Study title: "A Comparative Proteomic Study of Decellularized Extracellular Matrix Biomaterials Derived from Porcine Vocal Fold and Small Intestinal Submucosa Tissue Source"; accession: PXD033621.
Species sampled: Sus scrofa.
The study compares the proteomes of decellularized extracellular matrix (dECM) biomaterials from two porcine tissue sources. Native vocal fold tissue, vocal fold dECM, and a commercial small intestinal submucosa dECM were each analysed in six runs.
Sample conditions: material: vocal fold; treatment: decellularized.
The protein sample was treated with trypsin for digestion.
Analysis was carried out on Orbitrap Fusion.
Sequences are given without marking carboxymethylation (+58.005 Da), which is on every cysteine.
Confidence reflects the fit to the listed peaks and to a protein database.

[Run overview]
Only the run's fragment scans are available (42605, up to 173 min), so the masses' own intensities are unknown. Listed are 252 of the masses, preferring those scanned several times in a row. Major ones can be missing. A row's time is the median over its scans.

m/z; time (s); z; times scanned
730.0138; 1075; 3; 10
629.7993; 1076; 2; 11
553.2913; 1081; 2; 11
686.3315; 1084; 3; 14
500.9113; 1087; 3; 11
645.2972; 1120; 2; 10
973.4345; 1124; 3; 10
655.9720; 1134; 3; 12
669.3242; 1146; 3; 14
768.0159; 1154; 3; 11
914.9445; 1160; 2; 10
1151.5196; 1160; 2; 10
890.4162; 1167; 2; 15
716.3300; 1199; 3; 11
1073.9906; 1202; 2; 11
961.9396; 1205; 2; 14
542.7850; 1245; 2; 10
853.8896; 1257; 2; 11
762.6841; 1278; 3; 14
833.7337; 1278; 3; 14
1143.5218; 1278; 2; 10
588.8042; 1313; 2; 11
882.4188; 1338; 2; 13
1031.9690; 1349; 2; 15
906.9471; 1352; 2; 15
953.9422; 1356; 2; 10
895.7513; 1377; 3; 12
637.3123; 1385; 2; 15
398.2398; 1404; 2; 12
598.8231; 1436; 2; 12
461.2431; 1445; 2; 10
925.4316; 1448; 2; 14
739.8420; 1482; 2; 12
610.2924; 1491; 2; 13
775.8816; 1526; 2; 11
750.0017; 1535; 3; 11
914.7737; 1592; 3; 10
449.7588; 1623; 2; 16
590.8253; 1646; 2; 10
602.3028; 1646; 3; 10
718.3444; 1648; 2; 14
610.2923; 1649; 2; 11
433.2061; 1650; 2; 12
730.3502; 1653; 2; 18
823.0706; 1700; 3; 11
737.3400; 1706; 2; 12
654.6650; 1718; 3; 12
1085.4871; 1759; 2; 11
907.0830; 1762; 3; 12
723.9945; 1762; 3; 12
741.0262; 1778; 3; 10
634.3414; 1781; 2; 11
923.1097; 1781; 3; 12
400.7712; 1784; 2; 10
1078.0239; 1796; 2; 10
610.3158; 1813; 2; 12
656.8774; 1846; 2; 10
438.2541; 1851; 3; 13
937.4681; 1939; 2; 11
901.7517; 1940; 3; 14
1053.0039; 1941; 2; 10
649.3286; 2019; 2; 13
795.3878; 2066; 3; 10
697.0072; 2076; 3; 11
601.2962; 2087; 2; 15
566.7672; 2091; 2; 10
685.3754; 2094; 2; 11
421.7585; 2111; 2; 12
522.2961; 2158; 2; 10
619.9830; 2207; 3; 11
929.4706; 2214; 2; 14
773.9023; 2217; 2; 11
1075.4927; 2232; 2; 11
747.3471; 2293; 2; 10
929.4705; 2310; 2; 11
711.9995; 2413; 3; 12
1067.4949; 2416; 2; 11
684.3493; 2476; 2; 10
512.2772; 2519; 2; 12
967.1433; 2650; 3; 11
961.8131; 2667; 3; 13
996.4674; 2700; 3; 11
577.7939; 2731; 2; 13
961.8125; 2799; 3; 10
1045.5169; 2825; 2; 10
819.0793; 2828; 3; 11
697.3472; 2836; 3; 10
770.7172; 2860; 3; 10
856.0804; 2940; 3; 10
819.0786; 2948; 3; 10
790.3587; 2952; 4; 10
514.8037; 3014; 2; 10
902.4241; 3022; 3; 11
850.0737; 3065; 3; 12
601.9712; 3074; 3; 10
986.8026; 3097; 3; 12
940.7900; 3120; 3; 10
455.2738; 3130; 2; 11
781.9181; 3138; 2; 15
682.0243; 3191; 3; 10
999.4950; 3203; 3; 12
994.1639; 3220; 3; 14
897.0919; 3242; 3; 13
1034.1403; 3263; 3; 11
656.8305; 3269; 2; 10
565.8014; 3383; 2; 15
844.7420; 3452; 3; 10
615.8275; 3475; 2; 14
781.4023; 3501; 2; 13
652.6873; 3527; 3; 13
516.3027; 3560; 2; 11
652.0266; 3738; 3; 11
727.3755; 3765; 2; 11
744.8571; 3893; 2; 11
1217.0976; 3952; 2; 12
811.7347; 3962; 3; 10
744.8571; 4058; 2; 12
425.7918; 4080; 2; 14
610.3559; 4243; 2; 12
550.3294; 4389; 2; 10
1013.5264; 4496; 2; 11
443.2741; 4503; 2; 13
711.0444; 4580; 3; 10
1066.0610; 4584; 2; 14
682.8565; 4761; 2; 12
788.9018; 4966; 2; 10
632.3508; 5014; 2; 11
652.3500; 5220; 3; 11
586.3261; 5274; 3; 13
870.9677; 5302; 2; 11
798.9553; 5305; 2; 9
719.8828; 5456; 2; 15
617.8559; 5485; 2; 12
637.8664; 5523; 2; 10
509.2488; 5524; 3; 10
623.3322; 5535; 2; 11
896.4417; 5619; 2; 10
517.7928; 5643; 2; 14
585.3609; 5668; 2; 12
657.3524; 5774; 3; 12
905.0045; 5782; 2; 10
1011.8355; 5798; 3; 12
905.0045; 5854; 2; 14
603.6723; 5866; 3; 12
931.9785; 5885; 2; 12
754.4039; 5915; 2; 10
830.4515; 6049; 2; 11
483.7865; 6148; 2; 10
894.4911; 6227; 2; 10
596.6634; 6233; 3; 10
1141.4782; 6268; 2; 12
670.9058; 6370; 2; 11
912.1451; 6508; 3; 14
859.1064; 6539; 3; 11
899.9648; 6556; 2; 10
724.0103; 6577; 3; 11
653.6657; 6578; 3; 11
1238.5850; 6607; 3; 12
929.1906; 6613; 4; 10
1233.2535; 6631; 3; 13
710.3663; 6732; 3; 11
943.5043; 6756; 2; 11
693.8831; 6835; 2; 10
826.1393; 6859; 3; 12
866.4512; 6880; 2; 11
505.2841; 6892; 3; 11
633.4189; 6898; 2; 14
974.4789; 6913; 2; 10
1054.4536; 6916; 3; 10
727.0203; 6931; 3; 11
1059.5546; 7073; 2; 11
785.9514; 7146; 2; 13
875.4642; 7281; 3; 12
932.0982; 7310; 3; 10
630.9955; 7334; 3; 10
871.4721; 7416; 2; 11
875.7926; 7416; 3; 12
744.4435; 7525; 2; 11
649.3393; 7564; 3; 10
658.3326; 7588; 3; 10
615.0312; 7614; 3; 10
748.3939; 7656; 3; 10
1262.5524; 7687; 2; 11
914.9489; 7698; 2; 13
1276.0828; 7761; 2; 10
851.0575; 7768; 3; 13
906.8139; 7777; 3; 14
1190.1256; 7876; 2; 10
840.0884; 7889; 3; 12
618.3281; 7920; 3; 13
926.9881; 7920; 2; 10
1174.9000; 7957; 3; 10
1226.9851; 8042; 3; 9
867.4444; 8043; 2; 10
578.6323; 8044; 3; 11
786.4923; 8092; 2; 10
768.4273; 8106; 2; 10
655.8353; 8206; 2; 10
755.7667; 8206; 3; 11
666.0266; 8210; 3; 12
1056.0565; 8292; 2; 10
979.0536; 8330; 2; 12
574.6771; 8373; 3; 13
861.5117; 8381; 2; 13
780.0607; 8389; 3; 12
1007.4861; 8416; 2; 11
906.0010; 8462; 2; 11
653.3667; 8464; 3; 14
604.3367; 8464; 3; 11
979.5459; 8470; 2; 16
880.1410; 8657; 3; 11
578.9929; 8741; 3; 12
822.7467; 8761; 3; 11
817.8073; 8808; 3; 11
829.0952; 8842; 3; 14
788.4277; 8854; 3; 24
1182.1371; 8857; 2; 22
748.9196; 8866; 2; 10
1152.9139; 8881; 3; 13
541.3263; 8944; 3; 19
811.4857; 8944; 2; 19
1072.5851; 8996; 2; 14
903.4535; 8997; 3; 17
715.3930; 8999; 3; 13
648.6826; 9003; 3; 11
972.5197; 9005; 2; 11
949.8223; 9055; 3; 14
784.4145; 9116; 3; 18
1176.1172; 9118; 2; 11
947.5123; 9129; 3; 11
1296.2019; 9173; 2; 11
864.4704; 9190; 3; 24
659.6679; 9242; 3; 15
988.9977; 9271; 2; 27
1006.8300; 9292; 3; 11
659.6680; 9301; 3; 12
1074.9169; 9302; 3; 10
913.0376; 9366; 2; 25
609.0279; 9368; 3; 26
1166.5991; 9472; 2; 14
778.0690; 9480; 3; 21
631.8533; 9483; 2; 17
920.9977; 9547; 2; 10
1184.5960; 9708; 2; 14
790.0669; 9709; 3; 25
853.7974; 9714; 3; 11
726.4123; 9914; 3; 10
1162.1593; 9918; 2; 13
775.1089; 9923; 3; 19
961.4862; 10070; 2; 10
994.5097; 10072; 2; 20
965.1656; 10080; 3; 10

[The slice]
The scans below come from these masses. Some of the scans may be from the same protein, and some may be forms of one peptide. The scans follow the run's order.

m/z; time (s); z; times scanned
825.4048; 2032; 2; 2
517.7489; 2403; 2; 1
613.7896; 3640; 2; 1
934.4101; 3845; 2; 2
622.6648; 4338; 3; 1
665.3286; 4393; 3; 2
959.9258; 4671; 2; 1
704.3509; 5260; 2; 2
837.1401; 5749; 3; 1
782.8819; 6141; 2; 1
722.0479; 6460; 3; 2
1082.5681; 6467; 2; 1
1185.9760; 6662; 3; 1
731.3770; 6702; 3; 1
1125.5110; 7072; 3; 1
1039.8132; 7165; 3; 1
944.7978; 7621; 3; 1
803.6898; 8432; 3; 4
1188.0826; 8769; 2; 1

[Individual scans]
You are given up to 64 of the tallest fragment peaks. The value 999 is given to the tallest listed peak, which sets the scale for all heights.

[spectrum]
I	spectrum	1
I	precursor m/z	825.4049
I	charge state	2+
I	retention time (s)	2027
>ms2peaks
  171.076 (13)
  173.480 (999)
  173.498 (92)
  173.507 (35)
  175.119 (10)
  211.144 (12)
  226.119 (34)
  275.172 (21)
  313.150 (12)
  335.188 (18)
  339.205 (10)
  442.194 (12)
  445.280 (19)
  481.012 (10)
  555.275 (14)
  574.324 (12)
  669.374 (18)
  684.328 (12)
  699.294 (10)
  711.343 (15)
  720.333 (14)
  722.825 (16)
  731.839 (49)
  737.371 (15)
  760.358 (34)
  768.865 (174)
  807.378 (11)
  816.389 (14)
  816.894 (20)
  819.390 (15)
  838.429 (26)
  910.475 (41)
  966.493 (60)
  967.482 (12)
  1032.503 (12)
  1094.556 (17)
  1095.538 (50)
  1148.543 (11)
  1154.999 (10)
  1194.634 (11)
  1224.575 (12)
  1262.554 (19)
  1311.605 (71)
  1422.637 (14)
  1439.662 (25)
Fragment matches: {"275.172": "y2", "445.280": "y4", "574.324": "y5", "737.371": "y6", "838.429": "y7", "966.493": "y9", "1095.538": "y10", "1224.575": "y11", "1311.605": "y12", "1439.662": "y13", "720.333": "y13++", "768.865": "y14++", "211.144": "b2", "339.205": "b3", "555.275": "b5", "684.328": "b6", "1262.554": "b12", "1422.637": "y13-NH3", "711.343": "y13-H2O++", "760.358": "y14-NH3++", "816.389": "precursor-H2O++", "816.894": "precursor-NH3++", "313.150": "internal PQS", "442.194": "internal PQSE"}
Possible identities:
1. IPQSEEGATYEGIQK	almost certain

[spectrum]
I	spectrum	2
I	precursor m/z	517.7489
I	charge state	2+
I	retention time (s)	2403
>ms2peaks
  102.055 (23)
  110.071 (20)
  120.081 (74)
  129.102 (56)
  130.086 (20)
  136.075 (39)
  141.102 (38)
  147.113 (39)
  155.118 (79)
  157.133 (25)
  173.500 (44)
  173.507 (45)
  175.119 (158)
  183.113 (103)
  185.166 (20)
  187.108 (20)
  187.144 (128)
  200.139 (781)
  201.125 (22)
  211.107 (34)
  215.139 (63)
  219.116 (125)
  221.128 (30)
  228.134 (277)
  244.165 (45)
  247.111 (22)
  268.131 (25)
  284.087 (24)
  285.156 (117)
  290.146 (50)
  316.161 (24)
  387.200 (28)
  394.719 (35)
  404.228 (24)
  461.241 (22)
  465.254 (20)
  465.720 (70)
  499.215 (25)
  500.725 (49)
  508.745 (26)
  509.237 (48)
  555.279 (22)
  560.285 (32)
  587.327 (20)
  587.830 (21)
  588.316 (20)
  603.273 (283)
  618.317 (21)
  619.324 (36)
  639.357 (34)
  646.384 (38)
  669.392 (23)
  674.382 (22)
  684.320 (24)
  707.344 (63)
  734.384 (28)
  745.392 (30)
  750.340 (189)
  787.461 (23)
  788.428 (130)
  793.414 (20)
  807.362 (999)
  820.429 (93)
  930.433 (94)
Fragment matches: {"175.119": "y1", "290.146": "y2", "603.273": "y5", "750.340": "y6", "807.362": "y7", "228.134": "b2", "285.156": "b3", "499.215": "y4-NH3", "211.107": "b2-NH3", "268.131": "b3-NH3", "200.139": "a2", "508.745": "precursor-H2O++", "509.237": "precursor-NH3++", "102.055": "E immonium", "120.081": "F immonium"}
Possible identities:
1. NLGFSPEDR	almost certain

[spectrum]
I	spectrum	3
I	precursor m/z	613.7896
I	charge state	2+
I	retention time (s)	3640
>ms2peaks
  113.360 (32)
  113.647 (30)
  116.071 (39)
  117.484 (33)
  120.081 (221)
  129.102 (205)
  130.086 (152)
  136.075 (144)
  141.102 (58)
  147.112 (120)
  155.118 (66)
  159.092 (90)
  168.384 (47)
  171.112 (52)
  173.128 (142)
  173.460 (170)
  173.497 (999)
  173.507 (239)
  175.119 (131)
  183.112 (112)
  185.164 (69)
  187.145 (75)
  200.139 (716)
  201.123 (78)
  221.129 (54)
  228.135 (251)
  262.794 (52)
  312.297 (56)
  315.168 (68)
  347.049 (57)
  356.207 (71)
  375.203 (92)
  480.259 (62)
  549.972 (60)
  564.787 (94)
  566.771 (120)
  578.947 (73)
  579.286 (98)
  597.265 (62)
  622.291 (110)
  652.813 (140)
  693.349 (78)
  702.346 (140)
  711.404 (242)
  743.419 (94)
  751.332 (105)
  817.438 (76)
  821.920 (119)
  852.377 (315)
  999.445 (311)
Fragment matches: {"147.112": "y1", "622.291": "y6", "751.332": "y7", "852.377": "y8", "999.445": "y9", "228.135": "b2", "375.203": "b3", "129.102": "y1-H2O", "130.086": "y1-NH3", "200.139": "a2", "120.081": "F immonium"}
Possible identities:
1. NLFTEAGCSVK	almost certain

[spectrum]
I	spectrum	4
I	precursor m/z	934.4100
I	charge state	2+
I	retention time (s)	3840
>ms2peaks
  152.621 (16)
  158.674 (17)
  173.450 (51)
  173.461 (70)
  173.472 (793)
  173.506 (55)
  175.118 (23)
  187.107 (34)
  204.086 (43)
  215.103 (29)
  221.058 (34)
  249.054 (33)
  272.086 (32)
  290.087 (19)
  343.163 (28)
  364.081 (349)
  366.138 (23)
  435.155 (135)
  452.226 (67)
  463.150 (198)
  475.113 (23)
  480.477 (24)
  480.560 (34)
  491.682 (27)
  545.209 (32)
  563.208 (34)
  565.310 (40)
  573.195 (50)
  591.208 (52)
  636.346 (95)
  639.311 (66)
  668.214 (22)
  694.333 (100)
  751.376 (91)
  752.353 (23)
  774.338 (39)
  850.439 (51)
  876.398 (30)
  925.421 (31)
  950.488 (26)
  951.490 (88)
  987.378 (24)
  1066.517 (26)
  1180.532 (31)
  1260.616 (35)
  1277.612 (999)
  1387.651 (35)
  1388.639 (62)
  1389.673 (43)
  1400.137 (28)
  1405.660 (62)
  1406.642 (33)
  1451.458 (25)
Fragment matches: {"175.118": "y1", "452.226": "y3", "565.310": "y4", "636.346": "y5", "751.376": "y6", "850.439": "y7", "951.490": "y8", "1066.517": "y9", "1277.612": "y11", "639.311": "y11++", "1405.660": "y12", "249.054": "b2", "364.081": "b3", "463.150": "b4", "591.208": "b5", "1387.651": "y12-H2O", "1388.639": "y12-NH3", "694.333": "y12-H2O++", "573.195": "b5-H2O", "221.058": "a2", "435.155": "a4", "187.107": "internal DV-CO", "215.103": "internal DV", "343.163": "internal DVQ"}
Possible identities:
1. SCDVQPNDTVDALYNR	almost certain

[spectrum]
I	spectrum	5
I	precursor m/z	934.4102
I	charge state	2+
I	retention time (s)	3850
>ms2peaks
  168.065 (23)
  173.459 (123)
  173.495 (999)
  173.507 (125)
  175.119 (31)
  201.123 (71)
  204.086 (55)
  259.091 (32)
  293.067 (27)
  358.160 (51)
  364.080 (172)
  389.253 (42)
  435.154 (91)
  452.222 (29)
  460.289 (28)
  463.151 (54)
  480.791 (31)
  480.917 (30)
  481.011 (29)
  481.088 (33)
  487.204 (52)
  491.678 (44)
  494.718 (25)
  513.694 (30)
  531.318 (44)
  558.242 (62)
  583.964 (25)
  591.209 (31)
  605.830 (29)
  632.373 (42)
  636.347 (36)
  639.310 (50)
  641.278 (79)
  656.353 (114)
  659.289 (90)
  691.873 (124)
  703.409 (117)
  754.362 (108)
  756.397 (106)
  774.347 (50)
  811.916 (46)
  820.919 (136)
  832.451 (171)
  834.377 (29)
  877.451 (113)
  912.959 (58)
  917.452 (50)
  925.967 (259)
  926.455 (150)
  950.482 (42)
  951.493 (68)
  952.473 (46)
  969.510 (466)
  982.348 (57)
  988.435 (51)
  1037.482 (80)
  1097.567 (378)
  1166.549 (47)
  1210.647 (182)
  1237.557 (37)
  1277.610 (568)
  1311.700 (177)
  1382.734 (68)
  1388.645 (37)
Same precursor as scan 4 and at about the same time. Recurring here: that scan's b4, b5, y1, y3, y5, y8, y11 and y11++.
Fragment matches: {"175.119": "y1", "452.222": "y3", "636.347": "y5", "951.493": "y8", "1277.610": "y11", "639.310": "y11++", "364.080": "b3", "463.151": "b4", "591.209": "b5", "1388.645": "y12-NH3", "435.154": "a4"}
Possible identities:
1. SCDVQPNDTVDALYNR	highly likely

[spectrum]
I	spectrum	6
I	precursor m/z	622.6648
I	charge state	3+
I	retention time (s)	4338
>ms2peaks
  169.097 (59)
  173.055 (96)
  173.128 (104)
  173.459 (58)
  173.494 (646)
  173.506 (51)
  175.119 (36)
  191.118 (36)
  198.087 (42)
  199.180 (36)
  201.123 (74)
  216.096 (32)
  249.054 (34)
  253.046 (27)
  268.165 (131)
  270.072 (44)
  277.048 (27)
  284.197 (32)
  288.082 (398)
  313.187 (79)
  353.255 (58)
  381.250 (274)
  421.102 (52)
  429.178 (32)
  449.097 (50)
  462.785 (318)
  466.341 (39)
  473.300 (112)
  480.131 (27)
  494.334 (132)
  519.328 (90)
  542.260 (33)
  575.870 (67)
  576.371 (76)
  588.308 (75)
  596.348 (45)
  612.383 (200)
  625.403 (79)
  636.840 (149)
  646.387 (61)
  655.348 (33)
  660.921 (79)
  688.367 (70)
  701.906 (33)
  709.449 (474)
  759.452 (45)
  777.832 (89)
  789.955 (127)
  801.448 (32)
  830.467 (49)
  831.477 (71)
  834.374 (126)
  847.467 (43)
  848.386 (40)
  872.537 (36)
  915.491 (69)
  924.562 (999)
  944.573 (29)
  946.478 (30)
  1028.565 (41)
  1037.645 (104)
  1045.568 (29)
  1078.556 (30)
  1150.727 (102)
Fragment matches: {"175.119": "y1", "612.383": "y5", "924.562": "y8", "462.785": "y8++", "1037.645": "y9", "519.328": "y9++", "1150.727": "y10", "575.870": "y10++", "625.403": "y11++", "660.921": "y12++", "709.449": "y13++", "789.955": "y14++", "847.467": "y15++", "173.055": "b2", "288.082": "b3", "449.097": "b4", "270.072": "b3-H2O", "421.102": "a4", "169.097": "internal PA", "249.054": "internal DC-CO", "268.165": "internal PAV", "277.048": "internal DC", "284.197": "internal AVL", "313.187": "internal PSK", "381.250": "internal PAVL", "429.178": "internal CPAV", "494.334": "internal PAVLI", "576.371": "y10++ M+1"}
Possible identities:
1. DGDCPAVLIPSKPLVQR	almost certain

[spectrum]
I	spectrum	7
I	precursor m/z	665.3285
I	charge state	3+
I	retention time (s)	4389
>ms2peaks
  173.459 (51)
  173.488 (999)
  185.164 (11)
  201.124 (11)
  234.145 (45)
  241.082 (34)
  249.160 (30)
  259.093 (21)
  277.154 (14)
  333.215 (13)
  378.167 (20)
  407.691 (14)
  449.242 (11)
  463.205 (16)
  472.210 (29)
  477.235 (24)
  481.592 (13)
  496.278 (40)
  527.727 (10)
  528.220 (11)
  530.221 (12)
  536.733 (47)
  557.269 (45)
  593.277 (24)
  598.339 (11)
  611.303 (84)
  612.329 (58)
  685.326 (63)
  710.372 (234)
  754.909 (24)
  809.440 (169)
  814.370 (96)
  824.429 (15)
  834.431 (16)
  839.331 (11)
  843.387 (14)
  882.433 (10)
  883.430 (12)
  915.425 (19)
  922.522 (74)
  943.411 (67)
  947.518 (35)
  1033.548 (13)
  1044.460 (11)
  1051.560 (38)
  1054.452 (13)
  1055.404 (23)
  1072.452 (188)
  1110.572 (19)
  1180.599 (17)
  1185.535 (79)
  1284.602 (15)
Fragment matches: {"234.145": "y2", "333.215": "y3", "496.278": "y4", "611.303": "y5", "710.372": "y6", "809.440": "y7", "922.522": "y8", "1051.560": "y9", "1180.599": "y10", "557.269": "b5", "685.326": "b6", "814.370": "b7", "407.691": "b7++", "943.411": "b8", "472.210": "b8++", "1072.452": "b9", "536.733": "b9++", "1185.535": "b10", "593.277": "b10++", "1284.602": "b11", "1033.548": "y9-H2O", "463.205": "b8-H2O++", "1054.452": "b9-H2O", "527.727": "b9-H2O++", "528.220": "b9-NH3++", "915.425": "b16-H2O++", "1044.460": "a9", "241.082": "internal EE-H2O", "259.093": "internal EE", "378.167": "internal VDY", "477.235": "internal VVDY"}
Possible identities:
1. LRGDDQEEELVVDYVSK	almost certain

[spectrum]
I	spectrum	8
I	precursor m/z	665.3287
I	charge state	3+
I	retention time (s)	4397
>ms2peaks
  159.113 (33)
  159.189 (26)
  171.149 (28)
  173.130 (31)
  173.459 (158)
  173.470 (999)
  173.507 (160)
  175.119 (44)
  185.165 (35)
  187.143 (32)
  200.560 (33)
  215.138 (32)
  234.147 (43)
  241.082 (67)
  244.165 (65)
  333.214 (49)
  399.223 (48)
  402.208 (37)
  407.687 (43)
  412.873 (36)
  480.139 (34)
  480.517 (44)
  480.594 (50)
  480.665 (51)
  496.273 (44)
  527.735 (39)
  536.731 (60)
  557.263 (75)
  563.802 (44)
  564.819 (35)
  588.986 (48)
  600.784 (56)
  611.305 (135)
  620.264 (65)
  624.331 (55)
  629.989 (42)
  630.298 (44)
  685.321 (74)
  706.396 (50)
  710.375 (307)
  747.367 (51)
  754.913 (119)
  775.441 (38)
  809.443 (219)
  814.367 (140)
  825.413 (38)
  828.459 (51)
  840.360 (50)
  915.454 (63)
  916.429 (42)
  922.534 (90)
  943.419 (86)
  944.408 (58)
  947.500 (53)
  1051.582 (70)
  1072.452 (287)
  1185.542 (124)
Same precursor as scan 7 and at about the same time. Recurring here: scan 7's y2, y3, y4, y5, y6, y7, y8 and y9.
Fragment matches: {"234.147": "y2", "333.214": "y3", "496.273": "y4", "611.305": "y5", "710.375": "y6", "809.443": "y7", "922.534": "y8", "1051.582": "y9", "557.263": "b5", "685.321": "b6", "814.367": "b7", "407.687": "b7++", "943.419": "b8", "1072.452": "b9", "536.731": "b9++", "1185.542": "b10", "527.735": "b9-H2O++"}
Possible identities:
1. LRGDDQEEELVVDYVSK	almost certain

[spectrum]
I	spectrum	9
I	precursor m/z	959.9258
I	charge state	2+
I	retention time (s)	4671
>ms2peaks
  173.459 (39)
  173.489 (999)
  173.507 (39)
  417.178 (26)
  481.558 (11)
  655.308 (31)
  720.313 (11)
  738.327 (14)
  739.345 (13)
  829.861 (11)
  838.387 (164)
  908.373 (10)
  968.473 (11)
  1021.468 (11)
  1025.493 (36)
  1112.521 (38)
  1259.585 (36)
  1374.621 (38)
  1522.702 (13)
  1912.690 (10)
Fragment matches: {"655.308": "y6", "968.473": "y9", "1025.493": "y10", "1112.521": "y11", "1259.585": "y12", "1374.621": "y13", "838.387": "y16++", "417.178": "internal PGFD"}
Possible identities:
1. ENPGFDFSGAEISGNYSK	highly likely

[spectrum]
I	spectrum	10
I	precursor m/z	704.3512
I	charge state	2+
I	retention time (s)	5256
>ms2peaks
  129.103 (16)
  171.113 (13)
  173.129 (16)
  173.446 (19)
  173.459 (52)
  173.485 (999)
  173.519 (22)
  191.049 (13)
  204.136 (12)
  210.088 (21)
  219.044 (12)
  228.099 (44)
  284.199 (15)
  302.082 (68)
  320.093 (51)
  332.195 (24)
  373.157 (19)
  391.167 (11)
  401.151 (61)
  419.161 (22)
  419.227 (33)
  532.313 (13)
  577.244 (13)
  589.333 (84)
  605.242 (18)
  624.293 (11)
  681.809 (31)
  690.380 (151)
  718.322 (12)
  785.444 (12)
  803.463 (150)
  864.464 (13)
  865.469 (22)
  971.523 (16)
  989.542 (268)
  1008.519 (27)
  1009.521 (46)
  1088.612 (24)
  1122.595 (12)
Fragment matches: {"204.136": "y2", "332.195": "y4", "419.227": "y5", "532.313": "y6", "589.333": "y7", "690.380": "y8", "803.463": "y9", "989.542": "y10", "1088.612": "y11", "219.044": "b2", "320.093": "b3", "419.161": "b4", "605.242": "b5", "718.322": "b6", "129.103": "y1-H2O", "302.082": "b3-H2O", "401.151": "b4-H2O", "191.049": "a2", "391.167": "a4", "577.244": "a5", "171.113": "internal GL"}
Possible identities:
1. GCTVWLTGLSGAGK	almost certain

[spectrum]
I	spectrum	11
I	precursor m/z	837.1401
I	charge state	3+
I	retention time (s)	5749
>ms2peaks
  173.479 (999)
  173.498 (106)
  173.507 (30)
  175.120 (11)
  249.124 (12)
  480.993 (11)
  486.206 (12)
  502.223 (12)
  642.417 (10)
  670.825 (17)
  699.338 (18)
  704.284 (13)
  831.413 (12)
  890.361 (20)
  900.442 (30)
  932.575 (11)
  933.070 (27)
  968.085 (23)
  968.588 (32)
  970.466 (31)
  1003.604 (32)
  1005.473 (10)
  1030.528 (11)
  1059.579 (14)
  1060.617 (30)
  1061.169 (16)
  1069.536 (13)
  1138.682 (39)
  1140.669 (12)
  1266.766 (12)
Fragment matches: {"642.417": "y6", "1138.682": "y11", "1266.766": "y12", "932.575": "y18++", "968.085": "y19++", "1003.604": "y20++", "1140.669": "y22++", "486.206": "b5-H2O", "968.588": "y19++ M+1"}
Possible identities:
1. SAACLAAGNTLVLKPAQVTPLTALK	highly likely

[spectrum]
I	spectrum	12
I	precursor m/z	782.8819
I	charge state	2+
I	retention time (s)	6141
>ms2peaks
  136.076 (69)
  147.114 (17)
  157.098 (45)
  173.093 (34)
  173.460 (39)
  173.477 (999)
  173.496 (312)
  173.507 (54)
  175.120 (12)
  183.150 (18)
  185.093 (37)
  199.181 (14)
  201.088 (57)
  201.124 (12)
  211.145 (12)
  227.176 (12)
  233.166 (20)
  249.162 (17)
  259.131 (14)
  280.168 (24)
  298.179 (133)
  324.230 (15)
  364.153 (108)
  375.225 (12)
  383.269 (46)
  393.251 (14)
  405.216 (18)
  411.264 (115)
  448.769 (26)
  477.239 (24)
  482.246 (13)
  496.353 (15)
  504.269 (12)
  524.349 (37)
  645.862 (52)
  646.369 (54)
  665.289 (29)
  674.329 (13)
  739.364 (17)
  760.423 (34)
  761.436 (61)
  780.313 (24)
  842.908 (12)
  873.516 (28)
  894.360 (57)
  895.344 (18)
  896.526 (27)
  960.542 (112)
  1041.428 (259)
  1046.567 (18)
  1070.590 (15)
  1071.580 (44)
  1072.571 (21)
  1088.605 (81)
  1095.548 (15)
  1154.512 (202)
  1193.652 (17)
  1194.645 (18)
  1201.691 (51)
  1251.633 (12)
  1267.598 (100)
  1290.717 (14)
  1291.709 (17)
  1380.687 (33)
Fragment matches: {"147.114": "y1", "375.225": "y3", "504.269": "y4", "665.289": "y5", "780.313": "y6", "894.360": "y7", "1041.428": "y8", "1154.512": "y9", "1267.598": "y10", "1380.687": "y11", "739.364": "y12++", "185.093": "b2", "298.179": "b3", "411.264": "b4", "524.349": "b5", "280.168": "b3-H2O", "393.251": "b4-H2O", "157.098": "a2", "383.269": "a4", "496.353": "a5", "324.230": "internal PLL"}
Possible identities:
1. SPLLIFNDCELDK	almost certain

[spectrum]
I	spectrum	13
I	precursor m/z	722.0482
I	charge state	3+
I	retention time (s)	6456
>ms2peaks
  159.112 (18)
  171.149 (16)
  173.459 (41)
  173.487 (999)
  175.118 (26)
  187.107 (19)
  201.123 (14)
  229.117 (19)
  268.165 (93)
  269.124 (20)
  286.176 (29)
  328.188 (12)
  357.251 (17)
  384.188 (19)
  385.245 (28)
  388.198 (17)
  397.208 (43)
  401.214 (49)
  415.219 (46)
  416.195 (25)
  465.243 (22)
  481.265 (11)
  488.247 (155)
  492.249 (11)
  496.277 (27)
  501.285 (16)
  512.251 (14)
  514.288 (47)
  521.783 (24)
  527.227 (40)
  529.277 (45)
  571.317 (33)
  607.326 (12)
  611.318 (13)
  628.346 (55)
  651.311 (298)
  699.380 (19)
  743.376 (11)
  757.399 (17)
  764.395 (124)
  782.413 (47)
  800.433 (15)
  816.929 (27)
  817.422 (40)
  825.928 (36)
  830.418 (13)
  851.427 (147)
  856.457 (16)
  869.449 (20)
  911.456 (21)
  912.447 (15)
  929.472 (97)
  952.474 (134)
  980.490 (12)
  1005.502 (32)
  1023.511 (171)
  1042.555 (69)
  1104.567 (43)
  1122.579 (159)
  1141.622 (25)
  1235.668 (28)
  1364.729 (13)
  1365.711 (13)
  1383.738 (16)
Fragment matches: {"175.118": "y1", "401.214": "y3", "488.247": "y4", "651.311": "y5", "764.395": "y6", "851.427": "y7", "952.474": "y8", "1023.511": "y9", "1122.579": "y10", "1235.668": "y11", "825.928": "y15++", "187.107": "b2", "286.176": "b3", "385.245": "b4", "514.288": "b5", "929.472": "b9", "1042.555": "b10", "1141.622": "b11", "384.188": "y3-NH3", "1005.502": "y9-H2O", "1104.567": "y10-H2O", "1364.729": "y12-H2O", "1365.711": "y12-NH3", "816.929": "y15-H2O++", "817.422": "y15-NH3++", "268.165": "b3-H2O", "496.277": "b5-H2O", "911.456": "b9-H2O", "912.447": "b9-NH3", "159.112": "a2", "357.251": "a4", "201.123": "internal SL", "229.117": "internal VE", "269.124": "internal PGN", "328.188": "internal VVE", "415.219": "internal SVVE", "416.195": "internal PGNF", "529.277": "internal PGNFI", "628.346": "internal PGNFIV"}
Possible identities:
1. VSVVEPGNFIVATSLYSPER	almost certain

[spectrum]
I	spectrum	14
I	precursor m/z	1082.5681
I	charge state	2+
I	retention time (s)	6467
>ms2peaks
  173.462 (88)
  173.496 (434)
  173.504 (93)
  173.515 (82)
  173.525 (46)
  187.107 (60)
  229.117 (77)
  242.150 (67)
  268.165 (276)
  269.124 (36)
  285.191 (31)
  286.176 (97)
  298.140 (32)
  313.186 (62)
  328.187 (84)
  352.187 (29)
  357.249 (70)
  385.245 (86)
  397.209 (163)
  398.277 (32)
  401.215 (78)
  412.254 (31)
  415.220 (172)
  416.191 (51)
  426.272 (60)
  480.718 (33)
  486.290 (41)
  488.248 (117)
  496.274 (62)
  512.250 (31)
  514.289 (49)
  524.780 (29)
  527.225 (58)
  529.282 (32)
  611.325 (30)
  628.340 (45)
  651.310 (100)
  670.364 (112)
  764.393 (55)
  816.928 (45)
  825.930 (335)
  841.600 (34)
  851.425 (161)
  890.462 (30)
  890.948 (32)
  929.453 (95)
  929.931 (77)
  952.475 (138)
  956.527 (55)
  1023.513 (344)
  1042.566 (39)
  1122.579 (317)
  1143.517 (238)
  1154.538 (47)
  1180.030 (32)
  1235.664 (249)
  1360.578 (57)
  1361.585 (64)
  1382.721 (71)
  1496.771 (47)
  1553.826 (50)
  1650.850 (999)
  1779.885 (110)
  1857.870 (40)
The same neutral mass as scan 13, at another charge and at about the same time. Recurring here: that scan's y5, y6, y7, y8, y9, y10, y11 and y15++.
Fragment matches: {"401.215": "y3", "488.248": "y4", "651.310": "y5", "764.393": "y6", "851.425": "y7", "952.475": "y8", "1023.513": "y9", "1122.579": "y10", "1235.664": "y11", "1382.721": "y12", "1496.771": "y13", "1650.850": "y15", "825.930": "y15++", "1779.885": "y16", "187.107": "b2", "286.176": "b3", "385.245": "b4", "514.289": "b5", "1042.566": "b10", "816.928": "y15-H2O++", "268.165": "b3-H2O", "496.274": "b5-H2O", "357.249": "a4", "486.290": "a5", "229.117": "internal VE", "269.124": "internal PGN", "328.187": "internal VVE", "415.220": "internal SVVE", "416.191": "internal PGNF"}
Possible identities:
1. VSVVEPGNFIVATSLYSPER	almost certain
Likely co-fragmented peptide: ALGALVDSCAPGLCPDWDSWDASKPVNNAR (3+, m/z 1082.16): b3 242.150, b4 313.186, b5 426.272, y6 670.364, y9 956.527

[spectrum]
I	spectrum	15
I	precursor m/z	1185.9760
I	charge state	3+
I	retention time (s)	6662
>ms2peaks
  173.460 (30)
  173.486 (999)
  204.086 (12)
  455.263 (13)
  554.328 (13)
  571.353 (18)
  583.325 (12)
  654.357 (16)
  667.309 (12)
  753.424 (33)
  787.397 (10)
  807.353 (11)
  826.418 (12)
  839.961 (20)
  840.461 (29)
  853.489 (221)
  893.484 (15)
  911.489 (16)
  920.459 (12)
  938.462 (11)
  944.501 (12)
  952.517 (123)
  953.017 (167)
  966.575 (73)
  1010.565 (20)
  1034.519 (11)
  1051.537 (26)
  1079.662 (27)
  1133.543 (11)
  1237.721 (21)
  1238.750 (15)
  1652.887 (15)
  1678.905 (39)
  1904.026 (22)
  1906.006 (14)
Fragment matches: {"571.353": "y5", "853.489": "y8", "966.575": "y9", "1079.662": "y10", "1237.721": "y12", "1678.905": "y16", "839.961": "y16++", "1904.026": "y19", "952.517": "y19++", "455.263": "b5", "583.325": "b6", "654.357": "b7", "753.424": "b8", "840.461": "b9", "911.489": "b10", "1010.565": "b11", "1652.887": "b18", "554.328": "y5-NH3", "893.484": "b10-H2O", "953.017": "y19++ M+1"}
Possible identities:
1. AQAALQAVSAVQSGSLGLPGAPTNEGTILPGQSPVLR	highly likely

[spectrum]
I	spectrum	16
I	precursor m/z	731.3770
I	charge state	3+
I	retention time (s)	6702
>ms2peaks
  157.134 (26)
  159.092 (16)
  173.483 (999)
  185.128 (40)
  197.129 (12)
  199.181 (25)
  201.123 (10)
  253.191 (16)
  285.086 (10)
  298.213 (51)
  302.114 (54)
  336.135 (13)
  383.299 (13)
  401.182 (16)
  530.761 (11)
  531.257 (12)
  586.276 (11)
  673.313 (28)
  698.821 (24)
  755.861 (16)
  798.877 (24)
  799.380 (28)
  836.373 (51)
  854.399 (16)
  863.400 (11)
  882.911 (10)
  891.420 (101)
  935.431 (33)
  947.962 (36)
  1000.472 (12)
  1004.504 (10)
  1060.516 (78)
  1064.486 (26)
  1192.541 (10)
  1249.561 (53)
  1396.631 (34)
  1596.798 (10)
Fragment matches: {"336.135": "y2", "586.276": "y4", "673.313": "y5", "836.373": "y6", "1064.486": "y8", "1192.541": "y9", "1249.561": "y10", "1396.631": "y11", "698.821": "y11++", "798.877": "y13++", "891.420": "y15++", "947.962": "y16++", "1004.504": "y17++", "185.128": "b2", "298.213": "b3", "854.399": "y14-NH3++", "882.911": "y15-NH3++", "157.134": "a2", "799.380": "y13++ M+1"}
Possible identities:
1. LALIGQSLFGQEVYSHLCR	almost certain

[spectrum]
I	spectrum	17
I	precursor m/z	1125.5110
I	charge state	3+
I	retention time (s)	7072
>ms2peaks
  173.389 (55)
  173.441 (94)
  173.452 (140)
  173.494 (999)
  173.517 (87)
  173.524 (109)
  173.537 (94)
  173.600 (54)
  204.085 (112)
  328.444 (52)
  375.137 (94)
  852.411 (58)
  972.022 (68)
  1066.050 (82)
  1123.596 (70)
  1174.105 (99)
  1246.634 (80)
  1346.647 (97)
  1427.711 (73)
Fragment matches: {"972.022": "y18++", "1066.050": "y20++", "1123.596": "y21++", "1174.105": "y22++", "1346.647": "y26++", "375.137": "b3"}
Possible identities:
1. MENFCNSGSTDTSPVIN(+0.98)AVTHALTSTTPYTR	about even

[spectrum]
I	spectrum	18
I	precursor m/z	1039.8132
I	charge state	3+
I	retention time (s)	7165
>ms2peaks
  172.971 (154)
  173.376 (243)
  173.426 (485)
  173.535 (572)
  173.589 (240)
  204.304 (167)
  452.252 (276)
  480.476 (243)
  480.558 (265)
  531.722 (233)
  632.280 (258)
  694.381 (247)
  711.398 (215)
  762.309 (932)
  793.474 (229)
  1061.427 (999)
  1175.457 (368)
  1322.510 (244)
Fragment matches: {"762.309": "y6", "1061.427": "y9", "1175.457": "y10", "1322.510": "y11", "711.398": "b6", "452.252": "b4-NH3", "694.381": "b6-NH3"}
Possible identities:
1. QQLVELVAEQADLEQTFNPSDPDCVDR	about even

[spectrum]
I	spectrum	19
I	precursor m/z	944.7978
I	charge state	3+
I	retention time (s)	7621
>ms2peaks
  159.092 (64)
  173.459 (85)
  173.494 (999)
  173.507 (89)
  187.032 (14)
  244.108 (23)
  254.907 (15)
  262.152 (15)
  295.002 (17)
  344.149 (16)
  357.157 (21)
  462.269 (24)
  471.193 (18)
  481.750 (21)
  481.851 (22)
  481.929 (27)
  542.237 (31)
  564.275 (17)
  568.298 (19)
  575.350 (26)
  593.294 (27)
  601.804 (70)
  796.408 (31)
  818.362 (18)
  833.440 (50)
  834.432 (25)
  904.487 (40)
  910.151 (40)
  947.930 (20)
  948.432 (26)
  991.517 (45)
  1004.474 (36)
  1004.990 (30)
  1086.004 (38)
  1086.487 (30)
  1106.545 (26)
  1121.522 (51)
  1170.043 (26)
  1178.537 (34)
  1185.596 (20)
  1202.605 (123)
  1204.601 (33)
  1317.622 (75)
Fragment matches: {"262.152": "y2", "462.269": "y4", "575.350": "y5", "833.440": "y7", "904.487": "y8", "991.517": "y9", "1202.605": "y11", "601.804": "y11++", "1317.622": "y12", "344.149": "b3", "1185.596": "y11-NH3", "593.294": "y11-NH3++", "818.362": "b7-NH3", "568.298": "internal PLLDE"}
Possible identities:
1. LDDYLNTPLLDEIDPNSAEELTVSR	highly likely

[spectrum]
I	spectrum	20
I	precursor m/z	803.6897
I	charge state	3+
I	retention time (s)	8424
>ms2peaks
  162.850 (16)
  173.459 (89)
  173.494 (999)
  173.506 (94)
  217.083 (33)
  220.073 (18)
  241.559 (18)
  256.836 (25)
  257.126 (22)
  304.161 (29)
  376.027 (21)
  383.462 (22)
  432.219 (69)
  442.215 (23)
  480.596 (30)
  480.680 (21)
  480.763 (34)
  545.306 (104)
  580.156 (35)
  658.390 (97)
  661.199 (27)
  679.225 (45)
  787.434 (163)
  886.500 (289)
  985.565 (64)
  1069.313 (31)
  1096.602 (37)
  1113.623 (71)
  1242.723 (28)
Fragment matches: {"304.161": "y2", "432.219": "y3", "545.306": "y4", "658.390": "y5", "787.434": "y6", "886.500": "y7", "985.565": "y8", "1113.623": "y9", "217.083": "b2", "580.156": "b5", "679.225": "b6", "1069.313": "b9", "1096.602": "y9-NH3", "257.126": "internal QQ"}
Possible identities:
1. TDSCDVNDCVQQVVELLQER	almost certain

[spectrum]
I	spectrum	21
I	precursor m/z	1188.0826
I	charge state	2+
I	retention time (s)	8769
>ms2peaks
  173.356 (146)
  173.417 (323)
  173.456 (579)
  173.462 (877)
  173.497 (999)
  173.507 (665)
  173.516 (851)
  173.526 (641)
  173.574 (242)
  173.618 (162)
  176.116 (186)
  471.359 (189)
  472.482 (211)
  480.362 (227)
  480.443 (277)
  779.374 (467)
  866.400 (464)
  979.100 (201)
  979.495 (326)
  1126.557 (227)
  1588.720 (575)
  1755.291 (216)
Fragment matches: {"779.374": "y6", "866.400": "y7", "979.495": "y8", "1126.557": "y9", "1588.720": "y13"}
Possible identities:
1. LFADAGLVCITSFISPYTQDR	highly likely

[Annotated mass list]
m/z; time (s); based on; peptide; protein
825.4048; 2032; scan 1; IPQSEEGATYEGIQK; formyltetrahydrofolate dehydrogenase (A0A480RJA2)
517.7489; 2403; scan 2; NLGFSPEDR; PAPSS1
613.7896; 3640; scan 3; NLFTEAGCSVK; PTBP3
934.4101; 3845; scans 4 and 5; SCDVQPNDTVDALYNR; formyltetrahydrofolate dehydrogenase (A0A480RJA2)
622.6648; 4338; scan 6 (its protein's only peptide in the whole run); DGDCPAVLIPSKPLVQR; SLC44A2 (rests on one peptide)
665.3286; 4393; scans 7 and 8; LRGDDQEEELVVDYVSK; formyltetrahydrofolate dehydrogenase (A0A480RJA2)
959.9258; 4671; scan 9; ENPGFDFSGAEISGNYSK; NudC domain-containing protein 2 (A0A8D1CEN5)
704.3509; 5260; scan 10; GCTVWLTGLSGAGK; PAPSS1
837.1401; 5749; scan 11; SAACLAAGNTLVLKPAQVTPLTALK; formyltetrahydrofolate dehydrogenase (A0A480RJA2)
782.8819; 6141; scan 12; SPLLIFNDCELDK; formyltetrahydrofolate dehydrogenase (A0A480RJA2)
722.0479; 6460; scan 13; VSVVEPGNFIVATSLYSPER; BDH1
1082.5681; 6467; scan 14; VSVVEPGNFIVATSLYSPER; BDH1
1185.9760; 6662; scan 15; AQAALQAVSAVQSGSLGLPGAPTNEGTILPGQSPVLR; PTBP3
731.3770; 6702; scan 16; LALIGQSLFGQEVYSHLCR; formyltetrahydrofolate dehydrogenase (A0A480RJA2)
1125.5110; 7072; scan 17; MENFCNSGSTDTSPVIN(+0.98)AVTHALTSTTPYTR (only a guess); BDH1, if the peptide is right
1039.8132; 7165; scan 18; QQLVELVAEQADLEQTFNPSDPDCVDR (uncertain); API5, if the peptide is right
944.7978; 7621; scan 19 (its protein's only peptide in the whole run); LDDYLNTPLLDEIDPNSAEELTVSR; CLIC2 (rests on one peptide)
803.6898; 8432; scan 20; TDSCDVNDCVQQVVELLQER; PAPSS1
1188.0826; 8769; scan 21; LFADAGLVCITSFISPYTQDR; PAPSS1

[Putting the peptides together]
- Scans 1, 4, 5, 7, 8, 11, 12 and 16: 6 peptides of formyltetrahydrofolate dehydrogenase (A0A480RJA2). These scans cover residues 25-43, 173-188, 213-227, 416-432, 605-629 and 699-711 of its 939 residues.
- Scans 2, 10, 20 and 21: 4 peptides of Bifunctional 3'-phosphoadenosine 5'-phosphosulfate synthase 1 (PAPSS1, A0A8D1BT18). These scans cover residues 236-249, 282-290, 303-323 and 388-407 of its 808 residues.
- Scans 3 and 15: 2 peptides of Polypyrimidine tract-binding protein 3 (PTBP3, A0A4X1V646). These scans cover residues 150-186 and 498-508 of its 557 residues.